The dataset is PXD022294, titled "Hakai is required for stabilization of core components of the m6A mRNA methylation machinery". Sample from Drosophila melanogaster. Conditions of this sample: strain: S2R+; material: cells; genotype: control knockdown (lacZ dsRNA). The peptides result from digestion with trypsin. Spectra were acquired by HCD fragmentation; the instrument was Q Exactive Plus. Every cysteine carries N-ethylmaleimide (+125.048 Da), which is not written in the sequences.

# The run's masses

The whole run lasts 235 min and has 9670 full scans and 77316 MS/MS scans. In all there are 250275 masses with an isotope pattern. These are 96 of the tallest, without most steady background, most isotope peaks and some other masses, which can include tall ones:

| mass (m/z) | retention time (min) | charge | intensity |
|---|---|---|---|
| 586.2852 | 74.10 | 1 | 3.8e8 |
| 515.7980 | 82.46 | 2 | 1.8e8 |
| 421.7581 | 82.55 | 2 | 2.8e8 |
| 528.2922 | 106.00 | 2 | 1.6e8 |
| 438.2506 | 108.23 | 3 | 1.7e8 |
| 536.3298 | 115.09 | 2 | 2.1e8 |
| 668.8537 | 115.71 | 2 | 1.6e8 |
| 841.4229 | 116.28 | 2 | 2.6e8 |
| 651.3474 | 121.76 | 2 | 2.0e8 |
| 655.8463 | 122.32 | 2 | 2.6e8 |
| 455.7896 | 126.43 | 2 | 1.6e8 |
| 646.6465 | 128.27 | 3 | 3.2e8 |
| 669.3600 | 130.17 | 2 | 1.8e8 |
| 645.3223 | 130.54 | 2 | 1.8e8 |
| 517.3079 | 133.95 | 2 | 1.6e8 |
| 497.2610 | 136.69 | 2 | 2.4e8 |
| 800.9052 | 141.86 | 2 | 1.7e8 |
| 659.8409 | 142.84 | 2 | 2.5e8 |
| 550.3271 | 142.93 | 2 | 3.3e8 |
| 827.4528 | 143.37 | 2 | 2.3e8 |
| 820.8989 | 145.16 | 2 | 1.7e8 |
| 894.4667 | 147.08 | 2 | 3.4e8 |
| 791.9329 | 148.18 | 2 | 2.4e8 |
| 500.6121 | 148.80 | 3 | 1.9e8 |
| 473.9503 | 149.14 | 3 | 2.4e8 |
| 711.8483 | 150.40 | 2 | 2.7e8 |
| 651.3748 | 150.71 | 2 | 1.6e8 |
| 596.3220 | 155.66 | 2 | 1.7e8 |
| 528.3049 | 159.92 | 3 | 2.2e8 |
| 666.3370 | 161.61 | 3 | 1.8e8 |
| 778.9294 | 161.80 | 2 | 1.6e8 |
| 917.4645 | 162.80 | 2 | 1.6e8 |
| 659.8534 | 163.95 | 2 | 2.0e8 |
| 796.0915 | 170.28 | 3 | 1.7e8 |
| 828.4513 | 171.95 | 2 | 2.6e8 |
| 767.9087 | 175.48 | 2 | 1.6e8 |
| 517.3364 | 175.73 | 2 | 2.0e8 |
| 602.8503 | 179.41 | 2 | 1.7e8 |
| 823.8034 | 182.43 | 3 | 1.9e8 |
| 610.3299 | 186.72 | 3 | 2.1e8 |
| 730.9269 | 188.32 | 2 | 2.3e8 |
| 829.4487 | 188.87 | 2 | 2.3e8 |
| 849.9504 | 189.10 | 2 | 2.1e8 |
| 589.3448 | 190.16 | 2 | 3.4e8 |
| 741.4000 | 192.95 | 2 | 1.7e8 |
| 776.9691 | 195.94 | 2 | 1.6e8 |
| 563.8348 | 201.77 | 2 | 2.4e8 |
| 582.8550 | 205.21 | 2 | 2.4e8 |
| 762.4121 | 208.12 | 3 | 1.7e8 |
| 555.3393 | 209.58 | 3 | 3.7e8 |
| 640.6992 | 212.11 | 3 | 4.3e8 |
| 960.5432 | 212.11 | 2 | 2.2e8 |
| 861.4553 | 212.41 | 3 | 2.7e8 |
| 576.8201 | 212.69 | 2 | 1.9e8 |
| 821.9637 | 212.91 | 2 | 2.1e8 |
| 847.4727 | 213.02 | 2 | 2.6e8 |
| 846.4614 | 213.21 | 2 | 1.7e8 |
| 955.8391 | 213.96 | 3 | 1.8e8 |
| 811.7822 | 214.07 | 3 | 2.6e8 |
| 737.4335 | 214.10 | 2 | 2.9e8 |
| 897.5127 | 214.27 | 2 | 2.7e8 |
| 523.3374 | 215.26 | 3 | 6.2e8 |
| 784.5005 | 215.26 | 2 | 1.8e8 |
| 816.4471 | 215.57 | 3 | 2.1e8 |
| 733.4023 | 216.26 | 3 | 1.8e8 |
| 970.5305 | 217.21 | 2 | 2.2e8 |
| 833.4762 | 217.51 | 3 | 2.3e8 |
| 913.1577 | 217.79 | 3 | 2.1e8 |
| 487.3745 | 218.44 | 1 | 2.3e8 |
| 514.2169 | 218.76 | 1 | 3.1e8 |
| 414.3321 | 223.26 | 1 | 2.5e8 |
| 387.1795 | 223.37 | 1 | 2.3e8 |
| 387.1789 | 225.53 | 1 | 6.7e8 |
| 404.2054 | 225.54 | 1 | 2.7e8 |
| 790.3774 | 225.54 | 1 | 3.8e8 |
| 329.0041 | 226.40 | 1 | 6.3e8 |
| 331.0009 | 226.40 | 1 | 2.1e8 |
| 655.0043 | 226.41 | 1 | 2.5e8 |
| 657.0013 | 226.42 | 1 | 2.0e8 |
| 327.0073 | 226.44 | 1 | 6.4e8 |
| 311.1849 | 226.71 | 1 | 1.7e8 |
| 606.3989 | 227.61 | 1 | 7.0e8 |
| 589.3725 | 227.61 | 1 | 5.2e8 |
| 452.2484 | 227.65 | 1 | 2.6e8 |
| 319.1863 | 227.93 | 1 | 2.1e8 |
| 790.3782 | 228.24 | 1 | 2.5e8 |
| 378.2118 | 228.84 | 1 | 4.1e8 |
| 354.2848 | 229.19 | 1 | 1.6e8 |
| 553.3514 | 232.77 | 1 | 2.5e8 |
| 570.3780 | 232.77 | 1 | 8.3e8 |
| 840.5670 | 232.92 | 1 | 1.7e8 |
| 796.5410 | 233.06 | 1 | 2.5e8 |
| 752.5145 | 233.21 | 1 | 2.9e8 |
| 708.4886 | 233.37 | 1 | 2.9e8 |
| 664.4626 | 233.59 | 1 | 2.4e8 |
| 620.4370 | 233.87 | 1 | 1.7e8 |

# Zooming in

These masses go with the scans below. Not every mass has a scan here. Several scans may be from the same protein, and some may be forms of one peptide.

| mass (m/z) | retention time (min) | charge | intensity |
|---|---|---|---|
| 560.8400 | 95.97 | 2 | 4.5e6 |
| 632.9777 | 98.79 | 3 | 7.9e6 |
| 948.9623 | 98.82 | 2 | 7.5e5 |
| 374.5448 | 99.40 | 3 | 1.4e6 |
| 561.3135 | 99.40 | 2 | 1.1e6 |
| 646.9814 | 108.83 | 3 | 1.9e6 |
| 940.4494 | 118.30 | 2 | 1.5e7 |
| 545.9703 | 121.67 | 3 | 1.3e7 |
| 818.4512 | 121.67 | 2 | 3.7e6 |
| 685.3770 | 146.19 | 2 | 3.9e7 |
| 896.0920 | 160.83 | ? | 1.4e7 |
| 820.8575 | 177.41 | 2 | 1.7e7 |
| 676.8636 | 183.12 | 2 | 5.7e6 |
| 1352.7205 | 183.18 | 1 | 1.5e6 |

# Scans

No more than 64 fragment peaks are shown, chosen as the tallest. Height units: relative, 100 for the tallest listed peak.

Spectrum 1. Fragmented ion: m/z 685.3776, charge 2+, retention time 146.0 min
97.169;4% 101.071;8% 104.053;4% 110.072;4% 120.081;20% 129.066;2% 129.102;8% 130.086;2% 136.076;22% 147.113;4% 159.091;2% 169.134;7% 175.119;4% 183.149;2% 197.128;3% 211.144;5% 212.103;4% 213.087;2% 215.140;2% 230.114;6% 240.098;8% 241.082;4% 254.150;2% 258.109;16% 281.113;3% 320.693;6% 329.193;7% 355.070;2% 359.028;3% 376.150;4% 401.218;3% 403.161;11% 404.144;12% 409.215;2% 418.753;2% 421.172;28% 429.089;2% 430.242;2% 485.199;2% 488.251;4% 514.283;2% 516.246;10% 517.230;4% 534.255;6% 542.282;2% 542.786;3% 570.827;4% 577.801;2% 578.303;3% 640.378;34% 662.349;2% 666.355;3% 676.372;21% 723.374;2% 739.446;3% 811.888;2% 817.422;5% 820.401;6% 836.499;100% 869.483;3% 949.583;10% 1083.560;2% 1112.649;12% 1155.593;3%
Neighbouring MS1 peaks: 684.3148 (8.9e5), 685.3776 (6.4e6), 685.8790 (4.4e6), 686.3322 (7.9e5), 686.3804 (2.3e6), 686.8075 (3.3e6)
Labelled peaks:
- a1, 101.071
- immonium Y, 136.076
- int. PV-CO, 169.134
- y1, 175.119
- int. LP-CO, 183.149
- int. PV, 197.128
- int. LP, 211.144
- int. LT, 215.140
- a2, 230.114
- b2-H2O, 240.098
- b2-NH3, 241.082
- b2, 258.109
- y6 2+, 320.693
- y3, 329.193
- b3-H2O, 403.161
- b3-NH3, 404.144
- y8 2+, 418.753
- b3, 421.172
- y4, 430.242
- b4-H2O, 516.246
- b4-NH3, 517.230
- b4, 534.255
- y6, 640.378
- parent-H2O 2+, 676.372
- y7, 739.446
- y8, 836.499
- y9, 949.583
- y10, 1112.649
Leading candidate: QEYLPVPLTPGR (very strong, 99%)
From: Chromosome transmission fidelity 4 (Ctf4, Q494K2)

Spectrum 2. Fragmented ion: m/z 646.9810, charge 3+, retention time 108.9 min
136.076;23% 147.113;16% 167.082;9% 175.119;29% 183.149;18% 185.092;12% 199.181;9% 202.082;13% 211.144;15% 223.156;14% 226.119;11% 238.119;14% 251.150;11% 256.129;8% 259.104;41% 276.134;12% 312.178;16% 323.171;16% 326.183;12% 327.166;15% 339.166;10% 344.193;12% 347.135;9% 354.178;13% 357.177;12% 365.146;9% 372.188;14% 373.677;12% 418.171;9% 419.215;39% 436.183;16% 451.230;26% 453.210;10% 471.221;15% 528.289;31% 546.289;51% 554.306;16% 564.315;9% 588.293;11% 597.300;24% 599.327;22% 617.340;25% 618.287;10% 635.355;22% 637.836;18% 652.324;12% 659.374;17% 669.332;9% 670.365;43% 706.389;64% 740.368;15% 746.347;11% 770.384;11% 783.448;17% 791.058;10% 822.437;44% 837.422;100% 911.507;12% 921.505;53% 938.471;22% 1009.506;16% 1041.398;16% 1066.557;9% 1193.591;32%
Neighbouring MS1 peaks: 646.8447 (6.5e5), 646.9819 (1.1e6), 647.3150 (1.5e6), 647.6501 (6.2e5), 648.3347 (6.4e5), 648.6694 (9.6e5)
Labelled peaks:
- y1, 175.119
- int. PSA-H2O, 238.119
- int. PSA, 256.129
- y2, 312.178
- int. PSAT, 357.177
- a3, 372.188
- y7 2+, 419.215
- b4-H2O, 453.210
- b4, 471.221
- y4, 554.306
- y11-H2O 2+, 588.293
- y11 2+, 597.300
- b5, 618.287
- y12-H2O 2+, 652.324
- y5, 669.332
- y6, 740.368
- b6, 746.347
- y14 2+, 770.384
- y7, 837.422
- y8, 938.471
- y9, 1009.506
- y11, 1193.591
Leading candidate: [Acetyl]-QQTAFQPSATPADLEHR (strong, 85%)
From: Chromosome transmission fidelity 4 (Ctf4, Q494K2)

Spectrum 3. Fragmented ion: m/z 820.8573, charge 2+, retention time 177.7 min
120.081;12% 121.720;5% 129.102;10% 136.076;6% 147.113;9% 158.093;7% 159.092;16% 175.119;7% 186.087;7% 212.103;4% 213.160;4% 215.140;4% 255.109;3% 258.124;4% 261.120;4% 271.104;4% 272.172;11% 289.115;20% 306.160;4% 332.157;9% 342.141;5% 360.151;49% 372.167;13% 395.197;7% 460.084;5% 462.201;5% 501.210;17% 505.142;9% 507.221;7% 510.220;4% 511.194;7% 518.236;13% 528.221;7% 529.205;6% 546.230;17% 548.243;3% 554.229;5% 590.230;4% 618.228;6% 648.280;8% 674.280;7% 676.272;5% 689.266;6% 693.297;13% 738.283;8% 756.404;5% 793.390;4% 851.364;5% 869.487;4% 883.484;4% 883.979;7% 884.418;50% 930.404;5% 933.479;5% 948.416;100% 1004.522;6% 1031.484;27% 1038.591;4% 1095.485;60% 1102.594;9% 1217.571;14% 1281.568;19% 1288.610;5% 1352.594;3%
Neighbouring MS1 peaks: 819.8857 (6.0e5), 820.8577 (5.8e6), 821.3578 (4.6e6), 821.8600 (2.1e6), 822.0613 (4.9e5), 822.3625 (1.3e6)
Labelled peaks:
- immonium F, 120.081
- y1-H2O, 129.102
- y1, 147.113
- int. NA-CO, 158.093
- immonium W, 159.092
- int. NA, 186.087
- int. AW, 258.124
- a3, 261.120
- b3-H2O, 271.104
- b3, 289.115
- a4, 332.157
- b4-H2O, 342.141
- b4, 360.151
- int. NAW, 372.167
- y3, 395.197
- y4, 510.220
- a5, 518.236
- b5-H2O, 528.221
- b5-NH3, 529.205
- b5, 546.230
- y8 2+, 548.243
- int. PICD, 554.229
- y5-CH4SO, 674.280
- b6-NH3, 676.272
- b6, 693.297
- y5, 738.283
- y6, 851.364
- y7-CH4SO, 884.418
- y7-H2O, 930.404
- y7, 948.416
- y8-CH4SO, 1031.484
- y8, 1095.485
- y9-CH4SO, 1217.571
- y9, 1281.568
- y10-CH4SO, 1288.610
- y10, 1352.594
Leading candidate: SSNAWFPICDTM[Oxidation]K (very strong, 99%)
From: Chromosome transmission fidelity 4 (Ctf4, Q494K2)

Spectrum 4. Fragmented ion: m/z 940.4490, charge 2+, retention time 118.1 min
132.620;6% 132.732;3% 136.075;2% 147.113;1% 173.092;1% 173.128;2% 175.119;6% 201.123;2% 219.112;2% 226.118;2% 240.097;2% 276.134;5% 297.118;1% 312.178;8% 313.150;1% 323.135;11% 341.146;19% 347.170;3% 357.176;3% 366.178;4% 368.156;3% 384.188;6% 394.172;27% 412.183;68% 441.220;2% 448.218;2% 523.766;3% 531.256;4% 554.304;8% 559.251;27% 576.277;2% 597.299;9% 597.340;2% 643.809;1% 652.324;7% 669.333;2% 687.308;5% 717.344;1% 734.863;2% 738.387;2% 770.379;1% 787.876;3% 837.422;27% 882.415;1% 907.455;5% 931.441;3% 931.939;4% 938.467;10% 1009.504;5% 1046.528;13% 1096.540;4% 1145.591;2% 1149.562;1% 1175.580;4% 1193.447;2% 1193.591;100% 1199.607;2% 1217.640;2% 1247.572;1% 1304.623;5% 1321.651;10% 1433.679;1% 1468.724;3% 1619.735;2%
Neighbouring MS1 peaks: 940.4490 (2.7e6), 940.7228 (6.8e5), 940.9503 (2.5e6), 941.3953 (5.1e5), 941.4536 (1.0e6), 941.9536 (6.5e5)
Compared with scan 2, this peptide measures about 59.04 Da lighter. Shared peaks include scan 2's y4, y5, y7, y8, y9, y11, y11 2+ and y14 2+. Moved by the same mass: that scan's b4 to 412.183, b5 to 559.251, b6 to 687.308.
Labelled peaks:
- int. TA, 173.092
- y1, 175.119
- int. AF, 219.112
- int. QP, 226.118
- b2, 240.097
- int. FQ, 276.134
- y2, 312.178
- a3, 313.150
- b3-H2O, 323.135
- b3, 341.146
- int. AFQ, 347.170
- int. PSAT, 357.176
- a4, 384.188
- b4-H2O, 394.172
- b4, 412.183
- y3, 441.220
- int. QTAF, 448.218
- a5, 531.256
- y4, 554.304
- b5, 559.251
- y11 2+, 597.299
- y12-H2O 2+, 652.324
- y5, 669.333
- b6, 687.308
- y13 2+, 734.863
- y14 2+, 770.379
- y7, 837.422
- parent-H2O 2+, 931.441
- parent-NH3 2+, 931.939
- y8, 938.467
- y9, 1009.504
- y10, 1096.540
- y11-H2O, 1175.580
- y11, 1193.591
- y12-NH3, 1304.623
- y12, 1321.651
- y13, 1468.724
Leading candidate: [Gln->pyro-Glu]-QQTAFQPSATPADLEHR (very strong, 99%)
From: Chromosome transmission fidelity 4 (Ctf4, Q494K2)

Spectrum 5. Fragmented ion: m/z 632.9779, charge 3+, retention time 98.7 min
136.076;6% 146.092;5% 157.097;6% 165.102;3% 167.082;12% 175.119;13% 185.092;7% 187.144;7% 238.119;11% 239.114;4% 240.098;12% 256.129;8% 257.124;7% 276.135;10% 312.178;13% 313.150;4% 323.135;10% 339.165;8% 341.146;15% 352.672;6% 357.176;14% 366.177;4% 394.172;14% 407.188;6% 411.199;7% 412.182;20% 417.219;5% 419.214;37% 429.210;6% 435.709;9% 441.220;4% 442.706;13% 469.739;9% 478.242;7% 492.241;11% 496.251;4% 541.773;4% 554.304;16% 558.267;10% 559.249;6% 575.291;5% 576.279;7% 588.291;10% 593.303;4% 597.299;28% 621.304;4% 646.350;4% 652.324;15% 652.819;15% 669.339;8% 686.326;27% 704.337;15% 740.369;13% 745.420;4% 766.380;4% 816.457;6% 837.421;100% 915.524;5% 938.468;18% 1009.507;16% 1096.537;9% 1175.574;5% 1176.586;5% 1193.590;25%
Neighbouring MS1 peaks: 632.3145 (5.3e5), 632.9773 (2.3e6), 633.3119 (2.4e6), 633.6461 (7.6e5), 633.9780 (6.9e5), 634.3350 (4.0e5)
Against scan 4, the neutral mass is about 17.03 Da heavier. Recurring here: that scan's y3, y4, y7, y8, y9, y10, y11 and y11 2+. Moved by the same mass: scan 4's b2 to 257.124, b4 to 429.210, b5 to 576.279, b6 to 704.337.
Labelled peaks:
- int. PS-CO, 157.097
- int. PS-H2O, 167.082
- y1, 175.119
- int. PS, 185.092
- int. PSA-H2O, 238.119
- b2-H2O, 239.114
- b2-NH3, 240.098
- int. PSA, 256.129
- b2, 257.124
- int. FQ, 276.135
- y2, 312.178
- int. QPS, 313.150
- b3-NH3, 341.146
- int. PSAT, 357.176
- b4-H2O, 411.199
- b4-NH3, 412.182
- y7 2+, 419.214
- b4, 429.210
- y3, 441.220
- y8 2+, 469.739
- y9-H2O 2+, 496.251
- y4, 554.304
- b5-H2O, 558.267
- b5-NH3, 559.249
- b5, 576.279
- y11-H2O 2+, 588.291
- y11 2+, 597.299
- y12-H2O 2+, 652.324
- y12-NH3 2+, 652.819
- b6-H2O, 686.326
- b6, 704.337
- y6, 740.369
- y7, 837.421
- y8, 938.468
- y9, 1009.507
- y10, 1096.537
- y11-H2O, 1175.574
- y11-H2O iso1, 1176.586
- y11, 1193.590
Leading candidate: QQTAFQPSATPADLEHR (very strong, 99%)
From: Chromosome transmission fidelity 4 (Ctf4, Q494K2)

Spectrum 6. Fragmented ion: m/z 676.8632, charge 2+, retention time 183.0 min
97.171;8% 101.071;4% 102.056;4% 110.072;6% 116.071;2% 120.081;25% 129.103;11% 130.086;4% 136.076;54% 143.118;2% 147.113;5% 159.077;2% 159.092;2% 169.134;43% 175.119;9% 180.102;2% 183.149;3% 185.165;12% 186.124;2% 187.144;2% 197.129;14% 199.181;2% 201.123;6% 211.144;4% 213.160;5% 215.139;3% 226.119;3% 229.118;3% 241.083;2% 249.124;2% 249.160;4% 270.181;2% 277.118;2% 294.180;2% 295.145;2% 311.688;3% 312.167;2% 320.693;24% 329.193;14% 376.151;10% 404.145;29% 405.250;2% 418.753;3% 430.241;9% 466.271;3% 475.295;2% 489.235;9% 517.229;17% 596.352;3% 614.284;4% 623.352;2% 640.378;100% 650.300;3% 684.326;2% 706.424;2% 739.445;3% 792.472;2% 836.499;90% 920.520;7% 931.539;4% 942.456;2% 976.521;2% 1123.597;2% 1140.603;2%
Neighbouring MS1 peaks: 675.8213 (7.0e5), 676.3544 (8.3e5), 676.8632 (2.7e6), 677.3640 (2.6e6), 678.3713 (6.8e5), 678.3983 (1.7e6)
Compared with scan 1, the neutral mass is about 17.03 Da lighter. Shared peaks include that scan's y1, y3, y4, y6, y6 2+, y7, y8 and y8 2+. Moved by the same mass: that scan's b2 to 241.083, b3 to 404.145, b4 to 517.229.
Labelled peaks:
- immonium Q, 101.071
- immonium E, 102.056
- immonium Y, 136.076
- int. PV-CO, 169.134
- y1, 175.119
- int. LP-CO, 183.149
- int. LT-CO, 187.144
- int. PV, 197.129
- int. LP, 211.144
- int. LT, 215.139
- b2, 241.083
- int. PVP, 294.180
- y6-H2O 2+, 311.688
- y3-NH3, 312.167
- y6 2+, 320.693
- y3, 329.193
- a3, 376.151
- b3, 404.145
- y8 2+, 418.753
- y4, 430.241
- y9 2+, 475.295
- a4, 489.235
- b4, 517.229
- b5, 614.284
- y6-NH3, 623.352
- y6, 640.378
- y7, 739.445
- y8, 836.499
Leading candidate: [Gln->pyro-Glu]-QEYLPVPLTPGR (very strong, 99%)
From: Chromosome transmission fidelity 4 (Ctf4, Q494K2)

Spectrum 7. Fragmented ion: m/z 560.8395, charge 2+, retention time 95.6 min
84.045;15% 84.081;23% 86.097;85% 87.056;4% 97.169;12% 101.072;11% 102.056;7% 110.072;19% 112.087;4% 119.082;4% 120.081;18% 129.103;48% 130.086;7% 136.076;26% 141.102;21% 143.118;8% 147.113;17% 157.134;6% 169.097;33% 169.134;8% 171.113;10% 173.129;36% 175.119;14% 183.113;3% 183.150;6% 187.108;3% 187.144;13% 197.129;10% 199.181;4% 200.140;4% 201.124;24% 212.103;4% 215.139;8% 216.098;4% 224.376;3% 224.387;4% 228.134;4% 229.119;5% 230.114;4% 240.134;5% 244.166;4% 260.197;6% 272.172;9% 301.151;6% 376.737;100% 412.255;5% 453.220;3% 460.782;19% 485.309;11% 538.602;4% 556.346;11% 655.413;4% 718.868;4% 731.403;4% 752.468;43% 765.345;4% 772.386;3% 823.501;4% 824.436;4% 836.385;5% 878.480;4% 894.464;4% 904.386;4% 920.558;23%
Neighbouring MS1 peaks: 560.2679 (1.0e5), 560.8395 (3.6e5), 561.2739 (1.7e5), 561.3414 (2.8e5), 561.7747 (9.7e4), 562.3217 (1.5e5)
Labelled peaks:
- immonium Q-NH3, 84.045
- immonium K-NH3, 84.081
- immonium L/I, 86.097
- immonium Q, 101.072
- y1-H2O, 129.103
- y1-NH3, 130.086
- int. PA-CO, 141.102
- int. VA-CO, 143.118
- y1, 147.113
- int. PA, 169.097
- int. VP-CO, 169.134
- int. VA, 171.113
- a2, 173.129
- b2-H2O, 183.113
- int. VP, 197.129
- b2, 201.124
- y2, 260.197
- y7 2+, 376.737
- y8 2+, 412.255
- y9 2+, 460.782
- y4, 485.309
- y5, 556.346
- y6, 655.413
- y7, 752.468
- y8, 823.501
- y9, 920.558
Leading candidate: TVPAPVAPQIK (very strong, 99%)
From: Chromosome transmission fidelity 4 (Ctf4, Q494K2)

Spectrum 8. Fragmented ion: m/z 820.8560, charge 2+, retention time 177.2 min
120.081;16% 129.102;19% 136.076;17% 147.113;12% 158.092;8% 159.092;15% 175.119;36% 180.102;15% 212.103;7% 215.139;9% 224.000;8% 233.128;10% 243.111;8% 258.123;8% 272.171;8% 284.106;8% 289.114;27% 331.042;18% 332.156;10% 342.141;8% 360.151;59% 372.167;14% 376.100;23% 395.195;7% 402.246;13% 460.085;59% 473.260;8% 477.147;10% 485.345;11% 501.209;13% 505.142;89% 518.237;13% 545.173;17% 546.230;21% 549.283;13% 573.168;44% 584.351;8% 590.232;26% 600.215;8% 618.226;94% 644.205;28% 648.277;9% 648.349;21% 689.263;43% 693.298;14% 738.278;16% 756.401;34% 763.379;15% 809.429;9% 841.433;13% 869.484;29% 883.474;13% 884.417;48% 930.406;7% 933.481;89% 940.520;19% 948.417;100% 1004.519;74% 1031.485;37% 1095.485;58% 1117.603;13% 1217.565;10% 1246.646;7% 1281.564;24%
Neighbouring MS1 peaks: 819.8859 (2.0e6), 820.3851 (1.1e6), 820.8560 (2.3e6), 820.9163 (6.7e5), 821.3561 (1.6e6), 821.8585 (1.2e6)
Same precursor as scan 3 and at about the same time. Recurring here: that scan's b5, b6, y1, y3, y5, y7, y8 and y9.
Labelled peaks:
- immonium F, 120.081
- y1-H2O, 129.102
- y1, 147.113
- immonium W, 159.092
- b3, 289.114
- a4, 332.156
- b4-H2O, 342.141
- b4, 360.151
- int. NAW, 372.167
- y3, 395.195
- a5, 518.237
- b5, 546.230
- b6, 693.298
- y5, 738.278
- y7-CH4SO, 884.417
- y7-H2O, 930.406
- y7, 948.417
- y8-CH4SO, 1031.485
- y8, 1095.485
- y9-CH4SO, 1217.565
- y9, 1281.564
Leading candidate: SSNAWFPICDTM[Oxidation]K (very strong, 99%)
From: Chromosome transmission fidelity 4 (Ctf4, Q494K2)

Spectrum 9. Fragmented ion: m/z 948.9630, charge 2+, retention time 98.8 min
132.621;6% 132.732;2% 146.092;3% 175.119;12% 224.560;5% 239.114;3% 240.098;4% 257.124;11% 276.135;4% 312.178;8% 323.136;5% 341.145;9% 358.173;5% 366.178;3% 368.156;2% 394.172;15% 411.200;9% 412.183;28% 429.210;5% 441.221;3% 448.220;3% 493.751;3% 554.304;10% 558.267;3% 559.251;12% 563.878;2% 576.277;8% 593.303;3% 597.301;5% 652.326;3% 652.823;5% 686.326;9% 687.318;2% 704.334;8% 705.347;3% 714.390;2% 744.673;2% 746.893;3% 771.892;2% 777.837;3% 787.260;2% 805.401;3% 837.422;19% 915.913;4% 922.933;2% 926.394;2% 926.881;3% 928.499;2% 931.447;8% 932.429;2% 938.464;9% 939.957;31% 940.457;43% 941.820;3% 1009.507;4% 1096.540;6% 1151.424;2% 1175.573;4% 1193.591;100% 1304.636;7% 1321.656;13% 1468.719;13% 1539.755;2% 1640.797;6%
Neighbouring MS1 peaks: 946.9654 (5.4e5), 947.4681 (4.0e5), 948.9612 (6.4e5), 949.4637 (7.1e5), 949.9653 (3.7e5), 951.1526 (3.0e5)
The same neutral mass as scan 5, in a different charge state and at about the same time. Recurring here: that scan's y3, y4, y7, y8, y9, y10, y11 and y11 2+.
Labelled peaks:
- y1, 175.119
- b2-H2O, 239.114
- b2-NH3, 240.098
- b2, 257.124
- int. FQ, 276.135
- y2, 312.178
- b3-NH3, 341.145
- b3, 358.173
- b4-H2O, 411.200
- b4-NH3, 412.183
- b4, 429.210
- y3, 441.221
- int. QTAF, 448.220
- y4, 554.304
- b5-H2O, 558.267
- b5-NH3, 559.251
- b5, 576.277
- y11 2+, 597.301
- y12-H2O 2+, 652.326
- b6-H2O, 686.326
- b6, 704.334
- y7, 837.422
- y8, 938.464
- parent-H2O 2+, 939.957
- parent-NH3 2+, 940.457
- y9, 1009.507
- y10, 1096.540
- y11-H2O, 1175.573
- y11, 1193.591
- y12, 1321.656
- y13, 1468.719
- y14, 1539.755
- y15, 1640.797
Leading candidate: QQTAFQPSATPADLEHR (very strong, 99%)
From: Chromosome transmission fidelity 4 (Ctf4, Q494K2)

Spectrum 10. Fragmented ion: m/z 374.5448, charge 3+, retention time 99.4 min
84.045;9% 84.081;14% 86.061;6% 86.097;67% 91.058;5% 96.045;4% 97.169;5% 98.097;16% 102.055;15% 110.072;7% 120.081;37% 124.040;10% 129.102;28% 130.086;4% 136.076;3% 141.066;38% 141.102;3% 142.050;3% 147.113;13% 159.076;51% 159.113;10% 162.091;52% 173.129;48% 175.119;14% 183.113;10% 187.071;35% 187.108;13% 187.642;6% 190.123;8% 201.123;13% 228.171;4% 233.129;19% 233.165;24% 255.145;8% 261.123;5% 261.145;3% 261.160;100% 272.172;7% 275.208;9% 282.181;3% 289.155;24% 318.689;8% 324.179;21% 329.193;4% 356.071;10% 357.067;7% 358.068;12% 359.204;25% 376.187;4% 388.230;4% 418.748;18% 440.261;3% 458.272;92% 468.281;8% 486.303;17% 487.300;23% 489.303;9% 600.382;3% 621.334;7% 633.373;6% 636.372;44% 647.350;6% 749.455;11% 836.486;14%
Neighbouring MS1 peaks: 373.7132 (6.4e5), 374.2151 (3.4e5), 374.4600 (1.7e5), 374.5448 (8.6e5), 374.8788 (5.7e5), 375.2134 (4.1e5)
Labelled peaks:
- immonium E-H2O, 84.045
- immonium K-NH3, 84.081
- immonium L/I, 86.097
- immonium E, 102.055
- immonium F, 120.081
- y1-H2O, 129.102
- y1-NH3, 130.086
- y1, 147.113
- a2, 159.076
- b2, 187.071
- y3 2+, 187.642
- y2, 275.208
- y5 2+, 318.689
- int. IFD, 376.187
- y7 2+, 418.748
- y8 2+, 468.281
- y4, 489.303
- y5, 636.372
- y6, 749.455
- y7, 836.486
Leading candidate: GEVSIFDVKK (very strong, 99%)
From: Chromosome transmission fidelity 4 (Ctf4, Q494K2)

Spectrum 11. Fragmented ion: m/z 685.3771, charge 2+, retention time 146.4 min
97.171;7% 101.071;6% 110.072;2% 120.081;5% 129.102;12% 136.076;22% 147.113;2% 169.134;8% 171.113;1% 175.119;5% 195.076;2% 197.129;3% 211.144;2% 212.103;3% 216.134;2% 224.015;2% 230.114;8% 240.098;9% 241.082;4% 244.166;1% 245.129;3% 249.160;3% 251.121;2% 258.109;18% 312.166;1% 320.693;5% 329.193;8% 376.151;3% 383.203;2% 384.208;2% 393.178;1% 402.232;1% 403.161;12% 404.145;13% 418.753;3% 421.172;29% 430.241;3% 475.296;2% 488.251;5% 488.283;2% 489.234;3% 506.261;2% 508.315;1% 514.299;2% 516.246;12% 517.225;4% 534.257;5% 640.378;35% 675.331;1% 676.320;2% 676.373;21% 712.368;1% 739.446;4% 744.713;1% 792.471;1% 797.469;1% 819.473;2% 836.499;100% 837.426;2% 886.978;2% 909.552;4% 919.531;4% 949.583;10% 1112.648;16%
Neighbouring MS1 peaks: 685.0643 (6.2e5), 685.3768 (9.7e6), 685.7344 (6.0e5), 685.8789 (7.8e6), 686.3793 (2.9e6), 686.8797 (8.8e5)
Same precursor as scan 1 and at about the same time. The peaks in common include that scan's y4, y6, y6 2+, y7, y8, y8 2+, y9 and y10.
Labelled peaks:
- a1, 101.071
- immonium Y, 136.076
- int. PV-CO, 169.134
- y1, 175.119
- int. PV, 197.129
- int. LP, 211.144
- a2, 230.114
- b2-H2O, 240.098
- b2-NH3, 241.082
- b2, 258.109
- y3-NH3, 312.166
- y6 2+, 320.693
- y3, 329.193
- a3, 393.178
- b3-H2O, 403.161
- b3-NH3, 404.145
- y8 2+, 418.753
- b3, 421.172
- y4, 430.241
- y9 2+, 475.296
- a4, 506.261
- int. PVPLT, 508.315
- b4-H2O, 516.246
- b4-NH3, 517.225
- b4, 534.257
- y6, 640.378
- parent-H2O 2+, 676.373
- b6-H2O, 712.368
- y7, 739.446
- y8-NH3, 819.473
- y8, 836.499
- y9, 949.583
- y10, 1112.648
Leading candidate: QEYLPVPLTPGR (very strong, 99%)
From: Chromosome transmission fidelity 4 (Ctf4, Q494K2)

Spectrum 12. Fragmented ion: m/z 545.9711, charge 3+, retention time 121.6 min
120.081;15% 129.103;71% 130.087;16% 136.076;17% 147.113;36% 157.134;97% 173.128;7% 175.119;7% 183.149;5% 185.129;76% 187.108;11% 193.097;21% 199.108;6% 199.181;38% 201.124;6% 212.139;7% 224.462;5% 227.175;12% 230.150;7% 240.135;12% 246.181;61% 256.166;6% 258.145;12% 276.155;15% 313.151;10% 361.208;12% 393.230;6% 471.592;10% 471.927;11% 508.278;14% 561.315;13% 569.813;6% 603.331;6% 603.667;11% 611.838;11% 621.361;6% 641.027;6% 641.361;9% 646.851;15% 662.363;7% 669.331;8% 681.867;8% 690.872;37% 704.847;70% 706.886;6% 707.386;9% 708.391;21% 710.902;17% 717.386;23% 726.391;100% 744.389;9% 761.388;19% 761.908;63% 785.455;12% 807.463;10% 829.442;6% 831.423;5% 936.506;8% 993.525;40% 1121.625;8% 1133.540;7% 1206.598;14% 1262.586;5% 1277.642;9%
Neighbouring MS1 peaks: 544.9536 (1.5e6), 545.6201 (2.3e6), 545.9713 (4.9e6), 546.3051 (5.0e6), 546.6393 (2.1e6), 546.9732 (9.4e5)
Labelled peaks:
- immonium F, 120.081
- y1-H2O, 129.103
- y1-NH3, 130.087
- y1, 147.113
- a2, 157.134
- int. SI-CO, 173.128
- b2, 185.129
- int. VS, 187.108
- int. SI, 201.124
- int. TK-H2O, 212.139
- int. TK, 230.150
- y2, 246.181
- b3, 256.166
- y3, 361.208
- y4, 508.278
- y10 2+, 561.315
- y11 2+, 611.838
- y5, 621.361
- y12 2+, 662.363
- y13-H2O 2+, 681.867
- y13 2+, 690.872
- y6, 708.391
- y14-H2O 2+, 717.386
- y14 2+, 726.391
- y15 2+, 761.908
- y7, 807.463
- b9, 829.442
- y8, 936.506
- y9, 993.525
- y10, 1121.625
Leading candidate: LAAGTTKGEVSIFDVK (very strong, 99%)
From: Chromosome transmission fidelity 4 (Ctf4, Q494K2)

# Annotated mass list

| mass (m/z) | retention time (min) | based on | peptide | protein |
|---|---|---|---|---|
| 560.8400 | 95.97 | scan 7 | TVPAPVAPQIK | Ctf4 |
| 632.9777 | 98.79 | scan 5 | QQTAFQPSATPADLEHR | Ctf4 |
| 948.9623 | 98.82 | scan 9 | QQTAFQPSATPADLEHR | Ctf4 |
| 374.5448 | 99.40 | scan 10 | GEVSIFDVKK | Ctf4 |
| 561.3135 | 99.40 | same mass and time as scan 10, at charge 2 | GEVSIFDVKK | Ctf4 |
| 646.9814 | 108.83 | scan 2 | [Acetyl]-QQTAFQPSATPADLEHR | Ctf4 |
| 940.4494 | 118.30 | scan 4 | [Gln->pyro-Glu]-QQTAFQPSATPADLEHR | Ctf4 |
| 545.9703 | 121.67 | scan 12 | LAAGTTKGEVSIFDVK | Ctf4 |
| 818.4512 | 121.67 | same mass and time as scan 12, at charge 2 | LAAGTTKGEVSIFDVK | Ctf4 |
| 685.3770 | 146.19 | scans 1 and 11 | QEYLPVPLTPGR | Ctf4 |
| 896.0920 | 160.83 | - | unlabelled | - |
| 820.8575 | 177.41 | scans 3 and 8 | SSNAWFPICDTM[Oxidation]K | Ctf4 |
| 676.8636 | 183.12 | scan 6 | [Gln->pyro-Glu]-QEYLPVPLTPGR | Ctf4 |
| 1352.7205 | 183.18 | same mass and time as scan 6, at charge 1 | [Gln->pyro-Glu]-QEYLPVPLTPGR | Ctf4 |

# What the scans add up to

- Scans 1, 2, 3, 4, 5, 6, 7, 8, 9, 10, 11 and 12: 6 peptides of Chromosome transmission fidelity 4 (Ctf4, Q494K2). These scans cover residues 243-259, 376-386, 390-406, 570-581 and 609-621 of its 895 residues.